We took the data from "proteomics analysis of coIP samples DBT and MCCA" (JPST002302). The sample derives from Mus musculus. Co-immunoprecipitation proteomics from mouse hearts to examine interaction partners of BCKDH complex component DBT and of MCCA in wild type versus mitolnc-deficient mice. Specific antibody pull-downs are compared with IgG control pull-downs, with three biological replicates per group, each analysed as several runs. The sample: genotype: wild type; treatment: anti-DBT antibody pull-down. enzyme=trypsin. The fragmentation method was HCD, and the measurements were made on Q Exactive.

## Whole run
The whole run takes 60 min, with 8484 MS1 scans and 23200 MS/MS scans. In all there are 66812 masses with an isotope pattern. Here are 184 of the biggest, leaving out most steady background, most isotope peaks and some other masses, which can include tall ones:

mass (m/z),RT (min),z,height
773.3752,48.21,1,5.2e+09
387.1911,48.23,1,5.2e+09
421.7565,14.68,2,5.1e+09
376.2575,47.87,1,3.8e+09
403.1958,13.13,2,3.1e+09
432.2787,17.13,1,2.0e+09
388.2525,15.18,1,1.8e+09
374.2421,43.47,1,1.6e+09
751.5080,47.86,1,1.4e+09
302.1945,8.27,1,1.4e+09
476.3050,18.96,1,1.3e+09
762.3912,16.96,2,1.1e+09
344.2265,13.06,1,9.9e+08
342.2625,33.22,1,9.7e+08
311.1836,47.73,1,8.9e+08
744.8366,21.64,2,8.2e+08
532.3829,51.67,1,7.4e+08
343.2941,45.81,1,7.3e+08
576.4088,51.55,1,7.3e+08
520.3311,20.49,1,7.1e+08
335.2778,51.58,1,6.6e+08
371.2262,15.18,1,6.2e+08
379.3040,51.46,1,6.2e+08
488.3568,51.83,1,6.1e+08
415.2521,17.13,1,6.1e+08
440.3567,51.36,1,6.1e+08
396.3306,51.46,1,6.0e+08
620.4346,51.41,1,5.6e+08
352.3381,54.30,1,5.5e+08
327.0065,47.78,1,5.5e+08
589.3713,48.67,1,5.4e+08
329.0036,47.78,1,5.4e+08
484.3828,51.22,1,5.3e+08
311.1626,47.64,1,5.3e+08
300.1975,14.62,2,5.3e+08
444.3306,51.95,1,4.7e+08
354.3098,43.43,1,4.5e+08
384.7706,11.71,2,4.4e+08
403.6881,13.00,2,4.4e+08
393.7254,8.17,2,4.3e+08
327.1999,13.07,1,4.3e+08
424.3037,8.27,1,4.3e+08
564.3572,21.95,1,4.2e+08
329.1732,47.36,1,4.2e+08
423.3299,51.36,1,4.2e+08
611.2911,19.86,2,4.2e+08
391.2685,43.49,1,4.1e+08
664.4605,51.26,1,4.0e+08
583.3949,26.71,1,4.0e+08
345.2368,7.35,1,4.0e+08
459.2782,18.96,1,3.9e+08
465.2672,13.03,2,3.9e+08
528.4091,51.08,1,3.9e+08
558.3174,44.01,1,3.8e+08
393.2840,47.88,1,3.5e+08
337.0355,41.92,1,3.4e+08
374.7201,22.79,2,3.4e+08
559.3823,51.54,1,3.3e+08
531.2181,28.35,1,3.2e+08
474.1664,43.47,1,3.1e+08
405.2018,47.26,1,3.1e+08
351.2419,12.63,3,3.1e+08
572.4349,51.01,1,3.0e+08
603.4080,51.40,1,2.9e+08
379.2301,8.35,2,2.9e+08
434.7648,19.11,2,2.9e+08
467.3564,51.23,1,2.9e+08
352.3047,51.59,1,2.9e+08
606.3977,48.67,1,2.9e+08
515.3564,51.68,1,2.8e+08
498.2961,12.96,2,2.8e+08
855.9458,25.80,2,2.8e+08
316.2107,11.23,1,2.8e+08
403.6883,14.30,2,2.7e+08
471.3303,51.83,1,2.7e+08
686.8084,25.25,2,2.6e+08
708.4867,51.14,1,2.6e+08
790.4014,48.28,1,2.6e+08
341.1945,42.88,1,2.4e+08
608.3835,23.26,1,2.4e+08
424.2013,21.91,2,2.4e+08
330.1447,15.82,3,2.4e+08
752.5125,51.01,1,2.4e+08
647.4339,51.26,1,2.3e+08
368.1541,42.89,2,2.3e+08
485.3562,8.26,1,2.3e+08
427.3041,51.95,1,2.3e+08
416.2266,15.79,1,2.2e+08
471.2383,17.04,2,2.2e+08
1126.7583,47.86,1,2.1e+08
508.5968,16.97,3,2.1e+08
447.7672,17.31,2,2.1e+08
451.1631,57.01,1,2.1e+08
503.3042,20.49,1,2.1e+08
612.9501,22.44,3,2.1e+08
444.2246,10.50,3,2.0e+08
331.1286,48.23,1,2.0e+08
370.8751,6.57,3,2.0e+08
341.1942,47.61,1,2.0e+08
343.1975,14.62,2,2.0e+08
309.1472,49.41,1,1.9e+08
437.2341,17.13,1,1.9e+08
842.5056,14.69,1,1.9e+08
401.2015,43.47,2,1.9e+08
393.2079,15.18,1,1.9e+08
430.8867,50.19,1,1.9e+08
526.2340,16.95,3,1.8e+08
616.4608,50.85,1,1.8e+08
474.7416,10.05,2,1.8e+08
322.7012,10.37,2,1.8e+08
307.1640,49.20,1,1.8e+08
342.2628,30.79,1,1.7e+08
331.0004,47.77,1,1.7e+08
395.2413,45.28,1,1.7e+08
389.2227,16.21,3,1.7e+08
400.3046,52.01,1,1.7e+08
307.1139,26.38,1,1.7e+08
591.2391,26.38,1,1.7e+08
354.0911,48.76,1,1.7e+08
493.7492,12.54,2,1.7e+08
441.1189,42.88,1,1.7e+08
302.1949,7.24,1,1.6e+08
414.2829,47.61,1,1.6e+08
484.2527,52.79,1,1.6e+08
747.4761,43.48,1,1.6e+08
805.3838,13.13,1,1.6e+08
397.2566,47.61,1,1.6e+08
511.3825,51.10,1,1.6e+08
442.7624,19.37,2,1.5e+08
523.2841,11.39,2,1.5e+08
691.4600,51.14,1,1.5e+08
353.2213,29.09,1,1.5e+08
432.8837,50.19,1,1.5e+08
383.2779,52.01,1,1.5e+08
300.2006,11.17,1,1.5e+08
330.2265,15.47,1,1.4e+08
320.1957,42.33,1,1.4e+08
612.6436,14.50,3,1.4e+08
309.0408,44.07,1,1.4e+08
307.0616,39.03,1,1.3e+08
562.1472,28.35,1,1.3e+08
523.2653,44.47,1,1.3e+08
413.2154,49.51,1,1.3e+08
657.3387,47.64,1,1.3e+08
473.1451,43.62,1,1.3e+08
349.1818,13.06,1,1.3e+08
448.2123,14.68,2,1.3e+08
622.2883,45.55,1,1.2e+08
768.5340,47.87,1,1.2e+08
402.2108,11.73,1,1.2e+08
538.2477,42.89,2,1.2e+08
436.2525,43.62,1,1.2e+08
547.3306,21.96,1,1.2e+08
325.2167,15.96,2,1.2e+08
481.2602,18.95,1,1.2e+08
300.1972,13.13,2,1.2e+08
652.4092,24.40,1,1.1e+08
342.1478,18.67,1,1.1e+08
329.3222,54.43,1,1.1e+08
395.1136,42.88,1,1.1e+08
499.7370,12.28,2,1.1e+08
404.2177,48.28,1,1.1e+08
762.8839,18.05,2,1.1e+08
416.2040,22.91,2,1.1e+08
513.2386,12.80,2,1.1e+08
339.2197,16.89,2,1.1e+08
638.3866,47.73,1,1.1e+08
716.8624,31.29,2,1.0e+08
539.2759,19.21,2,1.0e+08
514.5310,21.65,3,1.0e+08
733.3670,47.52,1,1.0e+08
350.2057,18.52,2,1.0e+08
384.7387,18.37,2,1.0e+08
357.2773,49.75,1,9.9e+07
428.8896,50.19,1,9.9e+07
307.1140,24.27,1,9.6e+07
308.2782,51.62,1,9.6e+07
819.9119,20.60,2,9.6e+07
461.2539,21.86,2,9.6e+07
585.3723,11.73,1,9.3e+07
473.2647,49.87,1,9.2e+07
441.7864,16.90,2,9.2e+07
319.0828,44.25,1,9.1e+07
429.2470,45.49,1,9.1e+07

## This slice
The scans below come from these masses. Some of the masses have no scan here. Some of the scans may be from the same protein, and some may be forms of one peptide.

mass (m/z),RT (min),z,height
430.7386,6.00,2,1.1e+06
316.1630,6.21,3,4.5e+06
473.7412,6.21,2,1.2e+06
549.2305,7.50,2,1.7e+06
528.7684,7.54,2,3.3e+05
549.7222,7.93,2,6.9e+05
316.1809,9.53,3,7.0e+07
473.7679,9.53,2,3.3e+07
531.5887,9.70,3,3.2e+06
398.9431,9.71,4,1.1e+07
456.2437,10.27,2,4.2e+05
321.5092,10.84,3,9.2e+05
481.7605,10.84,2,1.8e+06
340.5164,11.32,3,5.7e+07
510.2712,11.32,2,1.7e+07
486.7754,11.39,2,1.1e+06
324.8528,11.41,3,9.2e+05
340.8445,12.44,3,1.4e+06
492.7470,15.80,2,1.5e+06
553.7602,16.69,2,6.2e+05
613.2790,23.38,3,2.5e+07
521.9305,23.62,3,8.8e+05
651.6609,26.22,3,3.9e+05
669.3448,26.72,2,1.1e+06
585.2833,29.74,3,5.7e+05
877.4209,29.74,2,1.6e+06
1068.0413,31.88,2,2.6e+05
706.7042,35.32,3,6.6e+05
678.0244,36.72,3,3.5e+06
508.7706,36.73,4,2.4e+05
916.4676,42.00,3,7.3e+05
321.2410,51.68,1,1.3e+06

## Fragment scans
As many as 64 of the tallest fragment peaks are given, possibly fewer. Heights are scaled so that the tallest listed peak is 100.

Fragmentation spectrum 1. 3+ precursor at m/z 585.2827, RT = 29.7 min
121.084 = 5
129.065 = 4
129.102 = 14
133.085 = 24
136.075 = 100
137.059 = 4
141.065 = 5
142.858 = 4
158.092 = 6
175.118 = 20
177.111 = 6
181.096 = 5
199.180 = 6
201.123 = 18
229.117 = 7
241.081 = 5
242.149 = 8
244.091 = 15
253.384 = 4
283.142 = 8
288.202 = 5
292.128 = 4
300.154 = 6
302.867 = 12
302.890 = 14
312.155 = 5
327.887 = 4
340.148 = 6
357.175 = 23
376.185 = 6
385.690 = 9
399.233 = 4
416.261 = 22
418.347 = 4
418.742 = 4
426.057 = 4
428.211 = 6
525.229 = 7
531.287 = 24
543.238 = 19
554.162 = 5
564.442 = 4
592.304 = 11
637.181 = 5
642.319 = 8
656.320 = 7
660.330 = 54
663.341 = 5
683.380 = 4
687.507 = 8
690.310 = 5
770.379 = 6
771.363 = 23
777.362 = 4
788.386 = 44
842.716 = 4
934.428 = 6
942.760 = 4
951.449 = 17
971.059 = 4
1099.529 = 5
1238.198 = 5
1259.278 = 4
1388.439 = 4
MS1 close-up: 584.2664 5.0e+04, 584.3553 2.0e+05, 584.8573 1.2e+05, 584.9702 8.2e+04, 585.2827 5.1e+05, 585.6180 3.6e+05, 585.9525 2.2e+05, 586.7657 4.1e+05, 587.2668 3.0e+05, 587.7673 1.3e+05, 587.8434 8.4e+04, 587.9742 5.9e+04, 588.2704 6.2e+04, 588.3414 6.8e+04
Candidates, best first:
#1 ADIQDIFYQEDQIR	high
What each peak is:
ion	m/z
imm Y	136.075
y1-NH3	158.092
y1	175.118
DI-CO internal	201.123
DI internal	229.117
IQ internal	242.149
QD internal	244.091
y2	288.202
YQ internal	292.128
b3	300.154
DIQ internal	357.175
DIF internal	376.185
y6-H2O++	385.690
y3-NH3	399.233
y3	416.261
b4	428.211
b5-H2O	525.229
y4	531.287
b5	543.238
y5-H2O	642.319
b6	656.320
y5	660.330
y6-H2O	770.379
y6-NH3	771.363
y6	788.386
y7-NH3	934.428
y7	951.449

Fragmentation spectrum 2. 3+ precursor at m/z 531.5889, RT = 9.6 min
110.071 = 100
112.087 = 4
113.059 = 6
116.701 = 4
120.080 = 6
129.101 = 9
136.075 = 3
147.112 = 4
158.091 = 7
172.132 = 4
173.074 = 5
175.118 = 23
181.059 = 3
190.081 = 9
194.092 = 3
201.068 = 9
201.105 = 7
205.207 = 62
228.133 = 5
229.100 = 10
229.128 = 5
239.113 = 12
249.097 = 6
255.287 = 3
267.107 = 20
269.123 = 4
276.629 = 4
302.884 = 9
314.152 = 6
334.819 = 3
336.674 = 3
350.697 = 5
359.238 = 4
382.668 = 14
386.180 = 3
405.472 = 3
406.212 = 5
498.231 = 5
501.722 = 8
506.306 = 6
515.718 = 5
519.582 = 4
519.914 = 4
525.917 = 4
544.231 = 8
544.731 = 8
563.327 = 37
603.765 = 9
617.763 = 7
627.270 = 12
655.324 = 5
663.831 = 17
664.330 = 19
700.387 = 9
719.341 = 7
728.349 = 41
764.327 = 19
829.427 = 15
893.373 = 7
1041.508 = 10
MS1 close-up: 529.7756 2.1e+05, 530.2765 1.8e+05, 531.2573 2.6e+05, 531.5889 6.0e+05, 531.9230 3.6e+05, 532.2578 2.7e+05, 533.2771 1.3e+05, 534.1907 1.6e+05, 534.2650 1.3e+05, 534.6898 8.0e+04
Candidates, best first:
#1 HEERPDEHGFIAR	high
What each peak is:
ion	m/z
imm H	110.071
imm R-NH3	112.087
imm F	120.080
y1-NH3	158.091
y1	175.118
y2-NH3	229.128
a2	239.113
b2-H2O	249.097
b2	267.107
b4++	276.629
y6++	350.697
y3	359.238
b6++	382.668
y7-H2O++	406.212
ERPD internal	498.231
y4	506.306
b8++	515.718
prec-NH3+++	525.917
b9++	544.231
b9++ isotope	544.731
y5	563.327
b10++	617.763
y11++	663.831
y11++ isotope	664.330
y6	700.387
y12-H2O++	719.341
y12++	728.349
b6	764.327
y7	829.427
b7	893.373
y9	1041.508

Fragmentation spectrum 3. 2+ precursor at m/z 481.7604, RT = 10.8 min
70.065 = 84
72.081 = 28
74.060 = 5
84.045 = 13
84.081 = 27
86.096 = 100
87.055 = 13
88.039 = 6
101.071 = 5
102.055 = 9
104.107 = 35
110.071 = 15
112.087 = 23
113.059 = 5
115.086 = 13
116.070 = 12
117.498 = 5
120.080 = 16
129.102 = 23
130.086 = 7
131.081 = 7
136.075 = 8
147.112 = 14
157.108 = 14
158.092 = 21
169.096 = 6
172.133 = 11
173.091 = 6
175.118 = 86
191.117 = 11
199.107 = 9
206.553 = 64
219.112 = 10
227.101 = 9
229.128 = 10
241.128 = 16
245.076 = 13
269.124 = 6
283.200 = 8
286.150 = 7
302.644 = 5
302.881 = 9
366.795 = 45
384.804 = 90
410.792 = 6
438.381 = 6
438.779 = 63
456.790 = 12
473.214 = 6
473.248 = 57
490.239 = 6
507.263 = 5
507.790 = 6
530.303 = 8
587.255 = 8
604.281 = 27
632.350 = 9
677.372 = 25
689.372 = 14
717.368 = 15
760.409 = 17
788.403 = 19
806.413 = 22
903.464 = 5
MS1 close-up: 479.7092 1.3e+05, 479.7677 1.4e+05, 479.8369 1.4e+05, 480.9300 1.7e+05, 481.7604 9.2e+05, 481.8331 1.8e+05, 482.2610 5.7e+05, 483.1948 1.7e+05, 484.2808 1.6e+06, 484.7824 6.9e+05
Candidates, best first:
#1 REFGNLAR	high
What each peak is:
ion	m/z
imm E-H2O	84.045
imm L/I	86.096
imm N	87.055
imm E	102.055
imm R-NH3	112.087
imm F	120.080
y1-H2O	157.108
y1-NH3	158.092
y1	175.118
y2-NH3	229.128
b2-NH3	269.124
b2	286.150
b5++	302.644
b4-NH3	473.214
prec-NH3++	473.248
b4	490.239
y5	530.303
b5-NH3	587.255
b5	604.281
y6	677.372
a6	689.372
b6	717.368
a7	760.409
b7	788.403
y7	806.413

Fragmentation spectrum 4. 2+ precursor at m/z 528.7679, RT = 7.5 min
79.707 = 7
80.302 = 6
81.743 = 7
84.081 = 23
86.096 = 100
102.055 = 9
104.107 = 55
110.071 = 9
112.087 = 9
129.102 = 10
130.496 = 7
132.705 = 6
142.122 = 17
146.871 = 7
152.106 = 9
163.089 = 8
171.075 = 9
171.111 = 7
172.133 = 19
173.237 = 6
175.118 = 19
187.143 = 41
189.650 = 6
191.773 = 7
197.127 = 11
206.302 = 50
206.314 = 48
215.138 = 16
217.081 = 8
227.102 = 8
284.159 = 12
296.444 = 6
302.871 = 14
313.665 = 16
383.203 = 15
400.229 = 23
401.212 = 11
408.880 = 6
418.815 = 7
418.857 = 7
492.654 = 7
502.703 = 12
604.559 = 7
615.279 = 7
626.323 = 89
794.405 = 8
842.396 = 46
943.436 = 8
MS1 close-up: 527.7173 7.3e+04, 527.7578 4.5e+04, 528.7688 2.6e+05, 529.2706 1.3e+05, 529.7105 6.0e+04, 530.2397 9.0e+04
Candidates, best first:
#1 LTSEPQ[Deamidated]PQR	fairly high
#2 LTSEPQPQ[Deamidated]R	very low
The fragments leave the site open.
What each peak is for the first candidate:
ion	m/z
imm L/I	86.096
imm E	102.055
imm R-NH3	112.087
y1	175.118
a2	187.143
b2-H2O	197.127
b2	215.138
SE internal	217.081
EP internal	227.102
b3-H2O	284.159
y5++	313.665
y3-NH3	383.203
y3	400.229
y5	626.323
y7	842.396
y8	943.436

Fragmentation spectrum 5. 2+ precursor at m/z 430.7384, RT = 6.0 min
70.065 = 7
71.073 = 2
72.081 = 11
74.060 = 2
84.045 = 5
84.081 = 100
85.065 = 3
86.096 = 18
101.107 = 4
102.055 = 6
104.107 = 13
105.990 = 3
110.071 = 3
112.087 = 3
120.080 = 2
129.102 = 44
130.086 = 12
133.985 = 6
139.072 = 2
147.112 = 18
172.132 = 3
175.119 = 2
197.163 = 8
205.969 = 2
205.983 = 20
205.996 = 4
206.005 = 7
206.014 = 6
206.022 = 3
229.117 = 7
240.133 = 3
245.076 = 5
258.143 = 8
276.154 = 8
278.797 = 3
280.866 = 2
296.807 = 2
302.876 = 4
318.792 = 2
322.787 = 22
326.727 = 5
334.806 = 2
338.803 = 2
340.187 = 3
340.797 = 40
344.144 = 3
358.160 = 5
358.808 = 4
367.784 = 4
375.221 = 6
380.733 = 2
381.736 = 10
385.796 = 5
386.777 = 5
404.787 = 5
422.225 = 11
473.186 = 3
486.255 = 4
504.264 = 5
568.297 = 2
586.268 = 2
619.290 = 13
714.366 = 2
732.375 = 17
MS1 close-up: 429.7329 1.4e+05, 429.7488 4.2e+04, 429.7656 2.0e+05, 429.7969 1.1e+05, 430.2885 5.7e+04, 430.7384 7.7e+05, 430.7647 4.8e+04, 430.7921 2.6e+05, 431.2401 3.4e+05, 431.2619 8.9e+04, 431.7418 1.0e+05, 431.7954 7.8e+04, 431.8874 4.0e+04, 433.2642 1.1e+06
Candidates, best first:
#1 KLDQ[Deamidated]VEK	high
What each peak is:
ion	m/z
imm V	72.081
imm E-H2O	84.045
imm K-NH3	84.081
imm L/I	86.096
a1	101.107
imm E	102.055
y1-H2O	129.102
y1-NH3	130.086
y1	147.112
y2-H2O	258.143
y2	276.154
b3-NH3	340.187
DQ[Deamidated]V internal	344.144
LDQ[Deamidated] internal	358.160
y3	375.221
prec-NH3++	422.225
DQ[Deamidated]VE internal	473.186
b4	486.255
y4	504.264
b5-NH3	568.297
y5	619.290
b6	714.366
y6	732.375

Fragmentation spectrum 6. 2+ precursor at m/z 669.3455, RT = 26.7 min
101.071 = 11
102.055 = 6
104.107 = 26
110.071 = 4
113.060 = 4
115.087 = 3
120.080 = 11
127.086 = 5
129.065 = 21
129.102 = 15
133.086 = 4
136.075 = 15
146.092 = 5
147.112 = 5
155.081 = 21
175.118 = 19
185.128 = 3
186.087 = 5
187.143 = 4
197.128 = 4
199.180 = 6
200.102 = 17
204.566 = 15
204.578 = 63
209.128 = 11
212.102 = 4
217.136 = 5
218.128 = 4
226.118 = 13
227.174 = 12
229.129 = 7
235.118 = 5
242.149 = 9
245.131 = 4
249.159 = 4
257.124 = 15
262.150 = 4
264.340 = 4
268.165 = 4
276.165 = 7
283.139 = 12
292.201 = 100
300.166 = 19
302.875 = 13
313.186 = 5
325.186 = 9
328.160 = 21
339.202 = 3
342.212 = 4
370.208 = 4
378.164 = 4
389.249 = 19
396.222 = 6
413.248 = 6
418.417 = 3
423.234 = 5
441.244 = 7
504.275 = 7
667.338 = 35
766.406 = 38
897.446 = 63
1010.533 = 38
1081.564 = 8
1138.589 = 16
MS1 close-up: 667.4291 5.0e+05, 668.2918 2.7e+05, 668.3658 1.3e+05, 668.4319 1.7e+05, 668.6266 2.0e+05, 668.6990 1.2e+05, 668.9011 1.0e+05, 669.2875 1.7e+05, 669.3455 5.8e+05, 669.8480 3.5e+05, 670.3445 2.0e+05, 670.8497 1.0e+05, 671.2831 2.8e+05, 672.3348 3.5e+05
Candidates, best first:
#1 GAAGALMVYDITR	high
What each peak is:
ion	m/z
a2	101.071
b2	129.065
imm Y	136.075
y1	175.118
AL internal	185.128
b3	200.102
LM-CO internal	217.136
a4	229.129
GAL internal	242.149
LM internal	245.131
b4	257.124
y2	276.165
a5	300.166
AGAL internal	313.186
b5	328.160
VYD internal	378.164
y3	389.249
a6	413.248
b6-H2O	423.234
b6	441.244
y4	504.275
y5	667.338
y6	766.406
y7	897.446
y8	1010.533
y9	1081.564
y10	1138.589

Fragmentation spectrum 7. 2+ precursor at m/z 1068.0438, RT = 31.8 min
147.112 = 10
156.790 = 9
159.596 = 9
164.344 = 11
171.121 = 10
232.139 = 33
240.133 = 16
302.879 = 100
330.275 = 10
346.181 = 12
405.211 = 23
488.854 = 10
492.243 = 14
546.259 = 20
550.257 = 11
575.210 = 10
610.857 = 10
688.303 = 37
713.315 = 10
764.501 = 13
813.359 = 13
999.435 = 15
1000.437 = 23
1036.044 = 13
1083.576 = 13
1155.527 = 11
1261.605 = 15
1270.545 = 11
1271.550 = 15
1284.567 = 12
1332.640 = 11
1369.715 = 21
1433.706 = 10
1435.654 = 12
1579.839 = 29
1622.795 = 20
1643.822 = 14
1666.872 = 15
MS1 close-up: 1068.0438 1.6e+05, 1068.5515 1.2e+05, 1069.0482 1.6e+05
Candidates, best first:
#1 EKFSPLTANLM[Oxidation]N[Deamidated]LLAENGR	medium
#2 EKFSPLTAN[Deamidated]LM[Oxidation]NLLAENGR	very low
The fragments leave the site open.
What each peak is for the first candidate:
ion	m/z
y2	232.139
b2-H2O	240.133
y3	346.181
b3	405.211
b4	492.243
y5	546.259
prec-CH4SO++	1036.044
b10-H2O	1083.576
y11	1261.605
y12	1332.640
y13	1433.706
y15-CH4SO	1579.839
y15	1643.822
y16-CH4SO	1666.872

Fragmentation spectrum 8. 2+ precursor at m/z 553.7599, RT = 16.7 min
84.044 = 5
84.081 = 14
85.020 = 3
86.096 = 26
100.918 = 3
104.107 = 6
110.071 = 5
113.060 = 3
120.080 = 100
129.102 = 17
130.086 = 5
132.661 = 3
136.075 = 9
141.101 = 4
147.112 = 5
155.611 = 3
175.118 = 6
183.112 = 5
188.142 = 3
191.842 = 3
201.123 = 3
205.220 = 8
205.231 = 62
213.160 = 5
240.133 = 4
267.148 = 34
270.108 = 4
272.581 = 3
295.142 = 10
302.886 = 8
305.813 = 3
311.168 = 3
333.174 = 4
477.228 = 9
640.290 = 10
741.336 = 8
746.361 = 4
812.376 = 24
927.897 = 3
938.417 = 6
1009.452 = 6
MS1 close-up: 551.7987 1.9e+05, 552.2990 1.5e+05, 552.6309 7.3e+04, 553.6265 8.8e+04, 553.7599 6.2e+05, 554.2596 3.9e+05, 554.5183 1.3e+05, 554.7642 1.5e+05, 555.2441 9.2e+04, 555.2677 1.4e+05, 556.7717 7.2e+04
Candidates, best first:
#1 FFATYGSGQ[Deamidated]K	high
What each peak is:
ion	m/z
imm K-NH3	84.081
imm F	120.080
y1-H2O	129.102
y1-NH3	130.086
imm Y	136.075
y1	147.112
a2	267.148
b2	295.142
y3	333.174
y5	477.228
y6	640.290
y7	741.336
y8	812.376

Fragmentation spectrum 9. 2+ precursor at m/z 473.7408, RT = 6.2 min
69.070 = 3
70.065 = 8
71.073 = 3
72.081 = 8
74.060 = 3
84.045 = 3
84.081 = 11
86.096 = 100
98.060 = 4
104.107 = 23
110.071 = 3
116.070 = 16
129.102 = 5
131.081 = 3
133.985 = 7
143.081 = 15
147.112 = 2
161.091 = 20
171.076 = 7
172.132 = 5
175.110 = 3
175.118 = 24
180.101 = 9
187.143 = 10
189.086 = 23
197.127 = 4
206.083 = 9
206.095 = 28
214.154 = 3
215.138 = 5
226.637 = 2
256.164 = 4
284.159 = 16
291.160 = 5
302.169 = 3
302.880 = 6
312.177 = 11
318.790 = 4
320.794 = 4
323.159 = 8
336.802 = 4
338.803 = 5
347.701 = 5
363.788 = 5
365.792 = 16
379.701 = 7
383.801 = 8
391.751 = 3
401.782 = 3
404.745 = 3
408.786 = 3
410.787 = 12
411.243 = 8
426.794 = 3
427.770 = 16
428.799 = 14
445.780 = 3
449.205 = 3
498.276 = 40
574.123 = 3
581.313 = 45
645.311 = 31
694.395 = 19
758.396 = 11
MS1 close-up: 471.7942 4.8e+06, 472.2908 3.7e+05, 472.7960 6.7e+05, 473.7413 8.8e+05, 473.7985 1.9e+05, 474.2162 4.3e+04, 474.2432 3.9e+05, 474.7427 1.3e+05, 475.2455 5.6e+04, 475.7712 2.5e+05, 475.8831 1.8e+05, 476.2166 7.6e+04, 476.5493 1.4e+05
Candidates, best first:
#1 STIM[Oxidation]SVHR	high
What each peak is:
ion	m/z
imm V	72.081
imm T	74.060
imm L/I	86.096
imm H	110.071
a2	161.091
b2-H2O	171.076
y1	175.118
TI-CO internal	187.143
b2	189.086
TI-H2O internal	197.127
TI internal	215.138
b3-H2O	284.159
y5-CH4SO++	291.160
b3	302.169
y2	312.177
y5++	323.159
y6-CH4SO++	347.701
y6++	379.701
y3	411.243
b4	449.205
y4	498.276
y5-CH4SO	581.313
y5	645.311
y6-CH4SO	694.395
y6	758.396

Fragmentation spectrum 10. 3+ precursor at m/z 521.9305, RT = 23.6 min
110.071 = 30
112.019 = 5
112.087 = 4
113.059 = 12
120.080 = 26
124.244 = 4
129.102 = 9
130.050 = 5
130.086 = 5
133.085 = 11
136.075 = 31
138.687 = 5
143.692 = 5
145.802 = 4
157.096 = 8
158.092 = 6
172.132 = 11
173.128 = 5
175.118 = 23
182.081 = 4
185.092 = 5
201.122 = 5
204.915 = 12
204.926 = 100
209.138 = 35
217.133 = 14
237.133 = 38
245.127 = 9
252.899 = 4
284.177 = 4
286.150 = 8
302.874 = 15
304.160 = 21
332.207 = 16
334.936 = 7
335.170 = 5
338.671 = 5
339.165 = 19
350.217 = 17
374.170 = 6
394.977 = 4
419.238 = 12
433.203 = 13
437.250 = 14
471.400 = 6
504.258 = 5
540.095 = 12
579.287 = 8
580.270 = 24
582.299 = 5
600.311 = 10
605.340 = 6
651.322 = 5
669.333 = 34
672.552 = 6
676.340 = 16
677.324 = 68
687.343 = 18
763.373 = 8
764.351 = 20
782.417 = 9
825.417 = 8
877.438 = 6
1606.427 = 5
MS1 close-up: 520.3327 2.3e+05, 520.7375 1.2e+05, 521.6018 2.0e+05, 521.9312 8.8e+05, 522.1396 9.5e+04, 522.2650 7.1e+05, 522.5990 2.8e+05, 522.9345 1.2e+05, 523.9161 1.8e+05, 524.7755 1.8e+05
Candidates, best first:
#1 HVISYSLSPFEQ[Deamidated]R	high
What each peak is:
ion	m/z
imm H	110.071
imm R-NH3	112.087
imm F	120.080
imm Y	136.075
SP-CO internal	157.096
y1-NH3	158.092
IS-CO internal	173.128
y1	175.118
SP internal	185.092
IS internal	201.122
a2	209.138
PF-CO internal	217.133
b2	237.133
PF internal	245.127
y2-H2O	286.150
y2	304.160
b3-H2O	332.207
b6-H2O++	335.170
y5++	339.165
b3	350.217
y6-NH3++	374.170
b4-H2O	419.238
y3	433.203
b4	437.250
y4	580.270
b5-H2O	582.299
b5	600.311
b6-H2O	669.333
y5	677.324
b6	687.343
y6	764.351
b7-H2O	782.417
y7	877.438

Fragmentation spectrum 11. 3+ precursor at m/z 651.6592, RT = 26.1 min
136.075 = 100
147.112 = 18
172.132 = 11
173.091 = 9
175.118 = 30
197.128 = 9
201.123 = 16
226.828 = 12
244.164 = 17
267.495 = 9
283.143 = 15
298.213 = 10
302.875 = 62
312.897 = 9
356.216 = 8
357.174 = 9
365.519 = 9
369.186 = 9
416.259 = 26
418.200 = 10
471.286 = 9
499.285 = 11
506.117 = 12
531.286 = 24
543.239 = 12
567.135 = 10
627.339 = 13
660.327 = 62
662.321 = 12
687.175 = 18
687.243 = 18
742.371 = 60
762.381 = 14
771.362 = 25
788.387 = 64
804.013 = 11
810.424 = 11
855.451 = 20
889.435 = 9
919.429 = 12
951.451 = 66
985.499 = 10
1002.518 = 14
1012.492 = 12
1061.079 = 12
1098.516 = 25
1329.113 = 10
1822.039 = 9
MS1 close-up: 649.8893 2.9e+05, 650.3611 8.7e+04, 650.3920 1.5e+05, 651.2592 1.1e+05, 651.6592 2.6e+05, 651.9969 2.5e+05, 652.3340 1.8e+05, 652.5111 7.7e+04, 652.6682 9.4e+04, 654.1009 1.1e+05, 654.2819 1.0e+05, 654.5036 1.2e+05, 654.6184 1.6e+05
Against scan 1, the neutral mass is about 199.13 Da heavier. Shared peaks include scan 1's y1, y3, y4, y5, y6 and y7. Moved by the same mass: that scan's b3 to 499.285 (b5 here), b4 to 627.339 (b6 here), b5 to 742.371 (b7 here), b6 to 855.451 (b8 here).
Candidates, best first:
#1 AKADIQDIFYQEDQIR	high
What each peak is:
ion	m/z
imm Y	136.075
y1	175.118
DIQ internal	357.174
y3	416.259
a5	471.286
b5	499.285
y4	531.286
b6	627.339
y5	660.327
b7	742.371
y6-NH3	771.362
y6	788.387
b8	855.451
y7	951.451
b9-NH3	985.499
b9	1002.518
y8	1098.516

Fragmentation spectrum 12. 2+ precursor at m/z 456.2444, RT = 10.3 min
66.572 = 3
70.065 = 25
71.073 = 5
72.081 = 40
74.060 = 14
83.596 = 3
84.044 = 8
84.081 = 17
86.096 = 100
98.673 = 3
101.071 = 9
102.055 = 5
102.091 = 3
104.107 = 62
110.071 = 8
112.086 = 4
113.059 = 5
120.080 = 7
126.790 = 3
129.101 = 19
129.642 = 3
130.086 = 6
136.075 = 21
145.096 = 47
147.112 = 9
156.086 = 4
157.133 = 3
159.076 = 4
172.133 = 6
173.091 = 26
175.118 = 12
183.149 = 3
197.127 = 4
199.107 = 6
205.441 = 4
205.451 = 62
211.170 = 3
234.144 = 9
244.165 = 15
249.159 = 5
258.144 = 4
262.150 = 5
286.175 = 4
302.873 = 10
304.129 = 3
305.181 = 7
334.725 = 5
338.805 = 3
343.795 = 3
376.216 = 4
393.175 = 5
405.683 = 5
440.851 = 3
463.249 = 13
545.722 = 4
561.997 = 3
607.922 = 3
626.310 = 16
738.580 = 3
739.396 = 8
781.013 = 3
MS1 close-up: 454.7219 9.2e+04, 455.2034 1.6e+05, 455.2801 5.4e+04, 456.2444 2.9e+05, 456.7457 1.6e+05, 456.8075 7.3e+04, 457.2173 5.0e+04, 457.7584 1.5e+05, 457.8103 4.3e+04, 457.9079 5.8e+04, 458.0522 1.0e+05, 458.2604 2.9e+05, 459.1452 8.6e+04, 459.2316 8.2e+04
Candidates, best first:
#1 TALYSAASK	high
What each peak is:
ion	m/z
a1	74.060
imm K-NH3	84.081
imm L/I	86.096
y1-H2O	129.101
y1-NH3	130.086
imm Y	136.075
a2	145.096
y1	147.112
b2	173.091
y2	234.144
b3	286.175
y3	305.181
y4	376.216
YSAA internal	393.175
y5	463.249
y6	626.310
y7	739.396

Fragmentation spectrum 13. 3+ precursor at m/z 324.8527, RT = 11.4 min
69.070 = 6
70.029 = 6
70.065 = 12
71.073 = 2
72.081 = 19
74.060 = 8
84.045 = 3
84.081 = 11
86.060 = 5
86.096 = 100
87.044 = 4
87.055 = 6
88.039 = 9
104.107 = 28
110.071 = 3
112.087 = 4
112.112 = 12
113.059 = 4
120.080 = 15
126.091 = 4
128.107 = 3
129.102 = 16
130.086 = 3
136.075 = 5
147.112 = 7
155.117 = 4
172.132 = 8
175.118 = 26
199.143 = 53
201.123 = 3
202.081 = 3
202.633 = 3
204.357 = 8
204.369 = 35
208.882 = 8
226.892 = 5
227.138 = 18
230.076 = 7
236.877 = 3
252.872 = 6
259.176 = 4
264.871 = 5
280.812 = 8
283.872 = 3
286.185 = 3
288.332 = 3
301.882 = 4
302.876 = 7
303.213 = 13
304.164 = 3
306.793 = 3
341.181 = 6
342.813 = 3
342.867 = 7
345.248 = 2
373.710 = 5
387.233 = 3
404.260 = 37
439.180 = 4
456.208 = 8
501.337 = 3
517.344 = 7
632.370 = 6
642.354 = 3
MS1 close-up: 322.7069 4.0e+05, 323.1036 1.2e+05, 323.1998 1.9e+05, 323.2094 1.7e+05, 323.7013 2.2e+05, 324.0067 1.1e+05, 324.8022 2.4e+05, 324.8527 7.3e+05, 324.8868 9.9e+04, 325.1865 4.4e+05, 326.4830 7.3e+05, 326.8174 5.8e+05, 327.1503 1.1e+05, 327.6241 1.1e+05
Candidates, best first:
#1 [Delta:H(2)C(2)]-SLNDITKR	fairly high
What each peak is:
ion	m/z
imm T	74.060
imm K-NH3	84.081
a1	86.060
imm L/I	86.096
imm N	87.055
imm D	88.039
imm R-NH3	112.087
y1	175.118
a2	199.143
ND-CO internal	202.081
y3++	202.633
b2	227.138
ND internal	230.076
y4++	259.176
y2-NH3	286.185
y2	303.213
b3	341.181
y6++	373.710
y3-NH3	387.233
y3	404.260
b4-NH3	439.180
b4	456.208
y4	517.344
y5	632.370

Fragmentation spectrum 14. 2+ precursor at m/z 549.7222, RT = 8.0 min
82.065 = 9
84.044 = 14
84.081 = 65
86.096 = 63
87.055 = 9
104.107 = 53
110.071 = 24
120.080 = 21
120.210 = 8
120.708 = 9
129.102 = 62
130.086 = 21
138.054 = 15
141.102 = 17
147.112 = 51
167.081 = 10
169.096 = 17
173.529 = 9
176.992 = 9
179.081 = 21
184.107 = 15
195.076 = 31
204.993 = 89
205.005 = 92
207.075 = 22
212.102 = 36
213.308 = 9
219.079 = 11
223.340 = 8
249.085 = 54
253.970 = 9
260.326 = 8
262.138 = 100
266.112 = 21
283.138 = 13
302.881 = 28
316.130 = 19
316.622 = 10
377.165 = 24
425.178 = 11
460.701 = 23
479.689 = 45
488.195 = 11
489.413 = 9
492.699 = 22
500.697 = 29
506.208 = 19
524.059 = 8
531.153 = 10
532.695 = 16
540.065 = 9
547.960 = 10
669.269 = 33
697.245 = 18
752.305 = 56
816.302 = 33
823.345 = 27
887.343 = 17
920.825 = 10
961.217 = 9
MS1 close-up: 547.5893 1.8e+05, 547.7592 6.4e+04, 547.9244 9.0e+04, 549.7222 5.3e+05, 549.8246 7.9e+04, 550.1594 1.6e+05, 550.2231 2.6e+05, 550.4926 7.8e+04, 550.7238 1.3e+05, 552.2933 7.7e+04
Candidates, best first:
#1 NPAM[Oxidation]YEN[Deamidated]DK	high
What each peak is:
ion	m/z
imm E-H2O	84.044
imm K-NH3	84.081
a1	87.055
y1-H2O	129.102
y1-NH3	130.086
y1	147.112
a2	184.107
b2-NH3	195.076
b2	212.102
y2	262.138
b3-NH3	266.112
b3	283.138
PAM[Oxidation] internal	316.130
y3	377.165
y8-CH4SO++	460.701
y4-H2O	488.195
y8++	492.699
y4	506.208
y5	669.269
y6-CH4SO	752.305
y6	816.302
y7-CH4SO	823.345
y7	887.343

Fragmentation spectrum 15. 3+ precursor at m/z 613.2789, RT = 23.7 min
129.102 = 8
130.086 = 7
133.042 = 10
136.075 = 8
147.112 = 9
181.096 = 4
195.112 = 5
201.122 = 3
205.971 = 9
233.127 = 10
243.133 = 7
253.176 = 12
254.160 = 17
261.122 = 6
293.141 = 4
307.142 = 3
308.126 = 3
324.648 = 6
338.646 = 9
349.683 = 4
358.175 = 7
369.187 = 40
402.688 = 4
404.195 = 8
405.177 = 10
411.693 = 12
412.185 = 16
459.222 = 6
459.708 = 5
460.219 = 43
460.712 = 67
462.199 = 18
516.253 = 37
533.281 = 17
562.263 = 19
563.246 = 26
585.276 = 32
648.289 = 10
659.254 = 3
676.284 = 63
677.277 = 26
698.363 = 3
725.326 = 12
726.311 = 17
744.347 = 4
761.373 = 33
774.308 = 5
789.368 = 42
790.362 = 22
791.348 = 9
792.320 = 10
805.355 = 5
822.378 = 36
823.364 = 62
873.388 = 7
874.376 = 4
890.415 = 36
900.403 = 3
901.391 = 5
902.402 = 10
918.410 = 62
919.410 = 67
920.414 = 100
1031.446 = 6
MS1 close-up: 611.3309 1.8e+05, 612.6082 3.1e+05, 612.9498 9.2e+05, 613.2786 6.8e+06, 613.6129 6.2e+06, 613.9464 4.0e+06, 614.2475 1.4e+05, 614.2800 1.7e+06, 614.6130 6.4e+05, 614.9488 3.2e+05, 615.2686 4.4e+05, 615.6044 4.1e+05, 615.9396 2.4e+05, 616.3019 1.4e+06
Candidates, best first:
#1 DSVTLSWEPPLIDGGAK, carrying an iron(III) ion in place of three protons (+52.911 Da) at an undetermined site	low
What each peak is:
ion	m/z
y1-NH3	130.086
y1	147.112
y2-NH3	201.122
y8++	412.185
y9++	460.712
LSWE internal	516.253
y7	726.311
y8-H2O	805.355
y8	823.364
b8-H2O	900.403
y9-H2O	902.402
y9	920.414
y10-H2O	1031.446

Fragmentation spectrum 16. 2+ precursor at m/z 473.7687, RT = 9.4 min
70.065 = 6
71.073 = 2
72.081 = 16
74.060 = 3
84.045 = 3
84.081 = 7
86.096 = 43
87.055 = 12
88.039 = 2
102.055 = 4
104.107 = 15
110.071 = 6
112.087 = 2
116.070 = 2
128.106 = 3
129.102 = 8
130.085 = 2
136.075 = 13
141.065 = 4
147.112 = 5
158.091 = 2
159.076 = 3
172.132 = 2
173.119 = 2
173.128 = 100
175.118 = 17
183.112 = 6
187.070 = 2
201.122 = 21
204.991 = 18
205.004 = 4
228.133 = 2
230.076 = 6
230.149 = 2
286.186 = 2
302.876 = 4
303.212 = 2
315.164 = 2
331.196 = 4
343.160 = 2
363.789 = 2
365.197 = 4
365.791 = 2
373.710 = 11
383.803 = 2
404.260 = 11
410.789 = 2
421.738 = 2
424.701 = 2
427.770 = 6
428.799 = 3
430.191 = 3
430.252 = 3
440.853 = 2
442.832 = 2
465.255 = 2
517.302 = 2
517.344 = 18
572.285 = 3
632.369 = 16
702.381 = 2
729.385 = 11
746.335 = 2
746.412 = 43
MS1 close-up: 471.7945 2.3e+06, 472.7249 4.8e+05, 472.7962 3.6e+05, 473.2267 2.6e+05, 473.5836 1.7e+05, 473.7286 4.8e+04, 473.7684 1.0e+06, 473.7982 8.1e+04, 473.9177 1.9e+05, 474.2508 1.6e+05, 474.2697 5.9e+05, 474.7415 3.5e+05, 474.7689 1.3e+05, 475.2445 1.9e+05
Against scan 13, the neutral mass is about 26.01 Da lighter. The peaks in common include scan 13's y1, y2, y3, y4, y5 and y6++. Moved by the same mass: that scan's b2 to 201.122, b3 to 315.164, b4 to 430.191.
Candidates, best first:
#1 SLNDITKR	high
What each peak is:
ion	m/z
imm T	74.060
imm K-NH3	84.081
imm L/I	86.096
imm N	87.055
imm D	88.039
imm R-NH3	112.087
y1-NH3	158.091
a2	173.128
y1	175.118
b2-H2O	183.112
b2	201.122
LN internal	228.133
ND internal	230.076
TK internal	230.149
y2-NH3	286.186
y2	303.212
b3	315.164
LND internal	343.160
y6-NH3++	365.197
y6++	373.710
y3	404.260
y7-NH3++	421.738
b4	430.191
y7++	430.252
prec-NH3++	465.255
y4	517.344
y5	632.369
y6-NH3	729.385
y6	746.412

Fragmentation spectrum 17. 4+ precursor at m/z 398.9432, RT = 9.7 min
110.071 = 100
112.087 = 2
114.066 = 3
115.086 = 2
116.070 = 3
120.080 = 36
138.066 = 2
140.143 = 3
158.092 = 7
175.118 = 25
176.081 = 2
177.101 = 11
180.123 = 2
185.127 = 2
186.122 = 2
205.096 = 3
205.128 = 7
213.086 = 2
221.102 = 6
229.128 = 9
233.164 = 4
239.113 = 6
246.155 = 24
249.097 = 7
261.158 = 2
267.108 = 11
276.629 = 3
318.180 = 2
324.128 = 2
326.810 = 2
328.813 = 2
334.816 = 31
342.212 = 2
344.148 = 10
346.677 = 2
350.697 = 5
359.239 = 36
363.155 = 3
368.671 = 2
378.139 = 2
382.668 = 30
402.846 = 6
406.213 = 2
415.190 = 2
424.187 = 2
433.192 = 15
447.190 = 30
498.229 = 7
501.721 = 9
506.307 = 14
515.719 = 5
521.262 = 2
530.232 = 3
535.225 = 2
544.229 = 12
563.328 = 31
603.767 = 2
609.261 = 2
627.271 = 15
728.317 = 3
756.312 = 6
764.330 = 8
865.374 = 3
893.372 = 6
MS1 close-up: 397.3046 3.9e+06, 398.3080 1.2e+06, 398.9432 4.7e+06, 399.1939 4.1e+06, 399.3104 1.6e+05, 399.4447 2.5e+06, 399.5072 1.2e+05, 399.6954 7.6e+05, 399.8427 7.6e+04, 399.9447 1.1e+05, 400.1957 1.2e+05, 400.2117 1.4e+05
The same neutral mass as scan 2, in a different charge state and at about the same time. The peaks in common include scan 2's b7, b8++, b9++, y1, y3, y4, y5 and y6++.
Candidates, best first:
#1 HEERPDEHGFIAR	high
What each peak is:
ion	m/z
imm H	110.071
imm R-NH3	112.087
imm F	120.080
y1-NH3	158.092
y1	175.118
GF-CO internal	177.101
y3++	180.123
IA internal	185.127
GF internal	205.096
PD internal	213.086
y2-NH3	229.128
FI-CO internal	233.164
a2	239.113
y2	246.155
b2-H2O	249.097
FI internal	261.158
b2	267.108
b4++	276.629
GFI internal	318.180
EHG internal	324.128
y3-NH3	342.212
b8+++	344.148
y6++	350.697
y3	359.239
b9+++	363.155
b3-H2O	378.139
b6++	382.668
y7-H2O++	406.213
EER internal	415.190
b7++	447.190
ERPD internal	498.229
y4	506.307
b8++	515.719
y9++	521.262
b4-NH3	535.225
b9++	544.229
y5	563.328
b6	764.330
a7	865.374
b7	893.372

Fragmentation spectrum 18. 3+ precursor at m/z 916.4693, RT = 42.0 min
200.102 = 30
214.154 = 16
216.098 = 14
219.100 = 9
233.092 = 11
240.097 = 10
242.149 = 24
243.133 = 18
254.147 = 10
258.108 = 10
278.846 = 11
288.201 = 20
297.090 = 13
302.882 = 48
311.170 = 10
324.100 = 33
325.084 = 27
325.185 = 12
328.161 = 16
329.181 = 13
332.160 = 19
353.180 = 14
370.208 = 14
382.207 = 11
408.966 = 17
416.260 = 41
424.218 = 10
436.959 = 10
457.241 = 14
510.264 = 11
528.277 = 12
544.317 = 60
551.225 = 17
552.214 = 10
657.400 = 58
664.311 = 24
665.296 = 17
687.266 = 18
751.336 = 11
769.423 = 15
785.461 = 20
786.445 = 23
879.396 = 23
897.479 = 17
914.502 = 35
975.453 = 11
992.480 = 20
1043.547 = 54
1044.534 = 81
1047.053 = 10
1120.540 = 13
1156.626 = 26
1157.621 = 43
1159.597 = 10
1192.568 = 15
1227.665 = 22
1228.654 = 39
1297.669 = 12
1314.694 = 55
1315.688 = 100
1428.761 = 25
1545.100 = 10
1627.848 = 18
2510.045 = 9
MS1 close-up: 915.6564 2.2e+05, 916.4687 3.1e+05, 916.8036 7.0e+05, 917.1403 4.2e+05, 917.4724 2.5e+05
Candidates, best first:
#1 YC[Carbamidomethyl]VQLSQIQAQ[Deamidated]ISALEEQLQQIR	low
What each peak is:
ion	m/z
QA internal	200.102
QL-CO internal	214.154
SQ internal	216.098
EQ-H2O internal	240.097
QL internal	242.149
Q[Deamidated]I internal	243.133
EQ internal	258.108
y2	288.201
QLS-H2O internal	311.170
b2	324.100
QLS internal	329.181
QIQ internal	370.208
y3	416.260
QLSQ internal	457.241
y4	544.317
b4	551.225
y5	657.400
b5	664.311
b6	751.336
y6	785.461
b7	879.396
y7-NH3	897.479
y7	914.502
b8-NH3	975.453
b8	992.480
y8	1043.547
b9	1120.540
y9	1156.626
y10	1227.665
y11-NH3	1297.669
y11	1314.694
y14	1627.848

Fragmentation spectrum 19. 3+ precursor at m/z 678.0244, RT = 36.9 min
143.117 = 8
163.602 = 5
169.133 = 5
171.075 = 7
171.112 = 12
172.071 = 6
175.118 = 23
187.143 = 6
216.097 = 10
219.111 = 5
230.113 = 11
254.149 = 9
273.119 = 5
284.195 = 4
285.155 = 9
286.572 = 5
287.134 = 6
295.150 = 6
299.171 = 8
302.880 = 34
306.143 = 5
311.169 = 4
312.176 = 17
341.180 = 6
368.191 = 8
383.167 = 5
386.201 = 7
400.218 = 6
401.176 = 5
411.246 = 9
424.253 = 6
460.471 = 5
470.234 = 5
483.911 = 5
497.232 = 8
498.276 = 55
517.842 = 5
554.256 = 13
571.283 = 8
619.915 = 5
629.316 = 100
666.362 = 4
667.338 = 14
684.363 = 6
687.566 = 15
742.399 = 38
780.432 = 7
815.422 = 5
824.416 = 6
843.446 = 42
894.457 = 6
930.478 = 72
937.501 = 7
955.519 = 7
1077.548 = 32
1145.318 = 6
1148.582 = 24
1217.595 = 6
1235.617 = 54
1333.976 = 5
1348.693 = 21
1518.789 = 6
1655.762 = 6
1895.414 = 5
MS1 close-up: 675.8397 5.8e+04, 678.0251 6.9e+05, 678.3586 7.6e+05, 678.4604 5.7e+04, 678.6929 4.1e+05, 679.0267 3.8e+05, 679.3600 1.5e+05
Compared with scan 9, the neutral mass is about 1085.58 Da heavier. Recurring here: scan 9's y1, y2, y3 and y4.
Candidates, best first:
#1 LGNTQGIISAFSTIMSVHR	high
What each peak is:
ion	m/z
a2	143.117
b2	171.112
GN internal	172.071
y1	175.118
NT internal	216.097
AF internal	219.111
TQ internal	230.113
GNT internal	273.119
GII internal	284.195
b3	285.155
TQG internal	287.134
y2-NH3	295.150
QGI internal	299.171
SAF internal	306.143
y2	312.176
b4-H2O	368.191
b4	386.201
TQGI internal	400.218
GNTQ internal	401.176
y3	411.246
b5-NH3	497.232
y4	498.276
b6-NH3	554.256
b6	571.283
y5	629.316
b7-NH3	667.338
b7	684.363
y6	742.399
y15-NH3++	815.422
y7	843.446
y8	930.478
b10-H2O	937.501
b10	955.519
y9	1077.548
y10	1148.582
y11-H2O	1217.595
y11	1235.617
y12	1348.693

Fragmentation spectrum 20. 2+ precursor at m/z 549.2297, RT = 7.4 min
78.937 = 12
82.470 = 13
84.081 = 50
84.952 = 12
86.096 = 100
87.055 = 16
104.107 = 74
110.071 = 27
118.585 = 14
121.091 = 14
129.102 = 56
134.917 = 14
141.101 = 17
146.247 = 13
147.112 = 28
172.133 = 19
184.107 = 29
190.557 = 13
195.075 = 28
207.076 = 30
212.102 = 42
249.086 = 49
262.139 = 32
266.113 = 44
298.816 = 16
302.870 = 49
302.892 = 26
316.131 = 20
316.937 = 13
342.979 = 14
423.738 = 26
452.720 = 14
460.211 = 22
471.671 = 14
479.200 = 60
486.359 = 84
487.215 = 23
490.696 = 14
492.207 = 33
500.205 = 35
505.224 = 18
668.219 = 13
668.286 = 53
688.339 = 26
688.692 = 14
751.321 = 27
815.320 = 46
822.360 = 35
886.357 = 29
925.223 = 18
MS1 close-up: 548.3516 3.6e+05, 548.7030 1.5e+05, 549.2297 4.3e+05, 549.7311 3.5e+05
Against scan 14, the neutral mass is about 0.99 Da lighter. The peaks in common include scan 14's b2, y1 and y2. Moved by the same mass, divided by the ion's charge: scan 14's y4 to 505.224, y5 to 668.286, y6 to 815.320, y7 to 886.357, y8++ to 492.207.
Candidates, best first:
#1 NPAM[Oxidation]YENDK	high
What each peak is:
ion	m/z
imm K-NH3	84.081
a1	87.055
y1-H2O	129.102
y1	147.112
a2	184.107
b2-NH3	195.075
b2	212.102
y2	262.139
b3-NH3	266.113
PAM[Oxidation] internal	316.131
y8-CH4SO++	460.211
y4-H2O	487.215
y8++	492.207
y4	505.224
y5	668.286
y6-CH4SO	751.321
y6	815.320
y7-CH4SO	822.360
y7	886.357

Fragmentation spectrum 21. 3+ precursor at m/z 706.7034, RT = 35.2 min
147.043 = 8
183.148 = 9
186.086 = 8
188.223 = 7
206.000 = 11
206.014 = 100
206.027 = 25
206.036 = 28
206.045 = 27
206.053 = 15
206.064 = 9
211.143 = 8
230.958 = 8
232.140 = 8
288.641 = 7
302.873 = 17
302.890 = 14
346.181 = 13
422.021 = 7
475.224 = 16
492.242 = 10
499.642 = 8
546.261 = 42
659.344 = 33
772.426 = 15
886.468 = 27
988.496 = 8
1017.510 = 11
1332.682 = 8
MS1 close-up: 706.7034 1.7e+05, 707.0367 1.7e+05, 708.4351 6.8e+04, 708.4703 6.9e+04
Candidates, best first:
#1 EKFSPLTANLMNLLAENGR	high
What each peak is:
ion	m/z
y2	232.140
y3	346.181
y4	475.224
b4	492.242
y5	546.261
y6	659.344
y7	772.426
y8	886.468
b9	988.496
y9	1017.510

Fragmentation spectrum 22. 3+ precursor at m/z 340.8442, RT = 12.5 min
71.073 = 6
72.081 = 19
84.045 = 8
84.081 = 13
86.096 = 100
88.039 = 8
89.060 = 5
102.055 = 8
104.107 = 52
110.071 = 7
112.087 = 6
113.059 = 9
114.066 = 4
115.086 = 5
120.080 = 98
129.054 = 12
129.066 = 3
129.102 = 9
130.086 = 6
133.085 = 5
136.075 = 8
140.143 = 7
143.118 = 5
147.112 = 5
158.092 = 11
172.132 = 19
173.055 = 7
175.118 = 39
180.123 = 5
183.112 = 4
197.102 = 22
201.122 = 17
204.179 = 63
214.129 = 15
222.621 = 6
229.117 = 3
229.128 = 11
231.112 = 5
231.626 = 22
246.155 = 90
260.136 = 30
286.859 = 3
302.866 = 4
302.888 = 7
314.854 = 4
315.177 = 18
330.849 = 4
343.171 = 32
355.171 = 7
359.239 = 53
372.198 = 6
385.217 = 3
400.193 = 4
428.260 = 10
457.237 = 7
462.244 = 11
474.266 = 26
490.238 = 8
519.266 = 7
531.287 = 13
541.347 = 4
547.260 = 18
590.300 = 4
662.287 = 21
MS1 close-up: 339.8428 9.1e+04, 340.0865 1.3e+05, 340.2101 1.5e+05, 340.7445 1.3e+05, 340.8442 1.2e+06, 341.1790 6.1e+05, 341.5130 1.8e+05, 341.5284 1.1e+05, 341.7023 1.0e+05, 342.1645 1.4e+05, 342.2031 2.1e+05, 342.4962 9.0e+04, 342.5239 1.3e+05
Candidates, best first:
#1 GREFGN[Deamidated]LAR	high
What each peak is:
ion	m/z
imm E-H2O	84.045
imm L/I	86.096
imm E	102.055
imm R-NH3	112.087
imm F	120.080
y1-NH3	158.092
GN[Deamidated] internal	173.055
y1	175.118
y3++	180.123
b2-NH3	197.102
N[Deamidated]L-CO internal	201.122
b2	214.129
N[Deamidated]L internal	229.117
y2-NH3	229.128
y2	246.155
a3	315.177
b3	343.171
y3	359.239
y4-NH3	457.237
a4	462.244
y4	474.266
b4	490.238
a5	519.266
y5	531.287
b5	547.260
b6	662.287

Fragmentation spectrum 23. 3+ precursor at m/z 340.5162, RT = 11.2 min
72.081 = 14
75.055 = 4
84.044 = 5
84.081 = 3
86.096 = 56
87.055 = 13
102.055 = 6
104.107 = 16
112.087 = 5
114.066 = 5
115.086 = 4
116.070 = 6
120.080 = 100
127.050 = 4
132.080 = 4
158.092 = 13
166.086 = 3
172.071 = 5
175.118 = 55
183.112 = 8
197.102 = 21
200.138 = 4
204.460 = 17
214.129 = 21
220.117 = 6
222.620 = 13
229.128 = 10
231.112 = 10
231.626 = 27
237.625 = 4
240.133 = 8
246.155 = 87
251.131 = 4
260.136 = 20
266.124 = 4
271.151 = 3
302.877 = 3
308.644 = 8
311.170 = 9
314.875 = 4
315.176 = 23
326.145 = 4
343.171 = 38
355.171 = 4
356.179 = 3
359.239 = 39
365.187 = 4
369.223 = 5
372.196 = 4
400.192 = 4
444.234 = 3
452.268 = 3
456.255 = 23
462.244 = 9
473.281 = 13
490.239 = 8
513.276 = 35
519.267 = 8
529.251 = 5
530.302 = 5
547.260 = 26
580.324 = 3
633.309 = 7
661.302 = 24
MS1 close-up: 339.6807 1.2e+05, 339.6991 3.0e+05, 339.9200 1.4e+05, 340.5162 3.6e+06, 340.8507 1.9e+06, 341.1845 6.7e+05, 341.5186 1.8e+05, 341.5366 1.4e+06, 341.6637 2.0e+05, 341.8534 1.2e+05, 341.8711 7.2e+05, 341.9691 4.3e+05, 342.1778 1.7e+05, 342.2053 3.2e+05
Against scan 22, the neutral mass is about 0.98 Da lighter. Recurring here: scan 22's b2, b3, b4, b5, y1, y2 and y3. Moved by the same mass: scan 22's b6 to 661.302, y4 to 473.281, y5 to 530.302.
Candidates, best first:
#1 GREFGNLAR	high
What each peak is:
ion	m/z
imm E-H2O	84.044
imm L/I	86.096
imm N	87.055
imm E	102.055
imm R-NH3	112.087
imm F	120.080
y1-NH3	158.092
GN internal	172.071
y1	175.118
b2-NH3	197.102
b2	214.129
y2-NH3	229.128
y2	246.155
a3	315.176
b3-NH3	326.145
b3	343.171
y3	359.239
y4-NH3	456.255
a4	462.244
y4	473.281
b4	490.239
y5-NH3	513.276
a5	519.267
b5-H2O	529.251
y5	530.302
b5	547.260
a6	633.309
b6	661.302

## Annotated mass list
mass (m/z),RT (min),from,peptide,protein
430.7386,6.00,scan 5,KLDQ[Deamidated]VEK,Atp5po
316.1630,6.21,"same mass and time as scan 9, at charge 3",STIM[Oxidation]SVHR,Atp5po
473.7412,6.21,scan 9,STIM[Oxidation]SVHR,Atp5po
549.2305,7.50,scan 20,NPAM[Oxidation]YENDK,Uqcrq
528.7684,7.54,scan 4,LTSEPQ[Deamidated]PQR (site uncertain),Rab14
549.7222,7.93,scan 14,NPAM[Oxidation]YEN[Deamidated]DK,Uqcrq
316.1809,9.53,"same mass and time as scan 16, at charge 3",SLNDITKR,Atp5po
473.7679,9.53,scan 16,SLNDITKR,Atp5po
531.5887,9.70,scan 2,HEERPDEHGFIAR,Hspb6
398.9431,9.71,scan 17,HEERPDEHGFIAR,Hspb6
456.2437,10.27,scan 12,TALYSAASK,Atp5po
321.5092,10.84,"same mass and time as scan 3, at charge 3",REFGNLAR,Uqcrq
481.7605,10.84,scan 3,REFGNLAR,Uqcrq
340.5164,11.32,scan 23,GREFGNLAR,Uqcrq
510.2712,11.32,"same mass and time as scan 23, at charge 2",GREFGNLAR,Uqcrq
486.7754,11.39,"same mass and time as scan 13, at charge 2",[Delta:H(2)C(2)]-SLNDITKR,Atp5po
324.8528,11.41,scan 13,[Delta:H(2)C(2)]-SLNDITKR,Atp5po
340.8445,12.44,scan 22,GREFGN[Deamidated]LAR,Uqcrq
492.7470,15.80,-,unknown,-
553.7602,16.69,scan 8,FFATYGSGQ[Deamidated]K,Mrps23
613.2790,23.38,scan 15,"DSVTLSWEPPLIDGGAK and an iron(III) ion in place of three protons (+52.911 Da), position not fixed by the fragments (only a guess)","Ttn, if the peptide is right"
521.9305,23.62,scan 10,HVISYSLSPFEQ[Deamidated]R,Uqcrq
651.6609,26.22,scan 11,AKADIQDIFYQEDQIR,Mrps23
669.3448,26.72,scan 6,GAAGALMVYDITR,Rab14
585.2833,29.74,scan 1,ADIQDIFYQEDQIR,Mrps23
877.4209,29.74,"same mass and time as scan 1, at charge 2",ADIQDIFYQEDQIR,Mrps23
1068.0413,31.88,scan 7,EKFSPLTANLM[Oxidation]N[Deamidated]LLAENGR (uncertain),"Atp5po, if the peptide is right"
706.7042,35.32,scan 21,EKFSPLTANLMNLLAENGR,Atp5po
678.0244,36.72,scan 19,LGNTQGIISAFSTIMSVHR,Atp5po
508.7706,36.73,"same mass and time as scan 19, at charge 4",LGNTQGIISAFSTIMSVHR,Atp5po
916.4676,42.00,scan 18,YC[Carbamidomethyl]VQLSQIQAQ[Deamidated]ISALEEQLQQIR (only a guess),"KRT10 of Homo sapiens (or a close relative), a contaminant, if the peptide is right"
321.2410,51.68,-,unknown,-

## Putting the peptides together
- Scans 1, 8 and 11: 3 peptides of Small ribosomal subunit protein mS23 (Mrps23, Q8VE22). These scans cover residues 56-71 and 74-83 of its 177 residues.
- Scans 3, 10, 14, 20, 22 and 23: 4 peptides of Cytochrome b-c1 complex subunit 8 (Uqcrq, Q9CQ69). These scans cover residues 2-10, 13-25 and 74-82 of its 82 residues.
- Scans 4 and 6: 2 peptides of Ras-related protein Rab-14 (Rab14, Q91V41). These scans cover residues 83-95 and 202-210 of its 215 residues.
- Scans 5, 9, 12, 13, 16, 19 and 21: 6 peptides of ATP synthase peripheral stalk subunit OSCP, mitochondrial (Atp5po, Q9DB20). These scans cover residues 43-51, 54-60 and 91-136 of its 213 residues. Scan 7 may belong here too.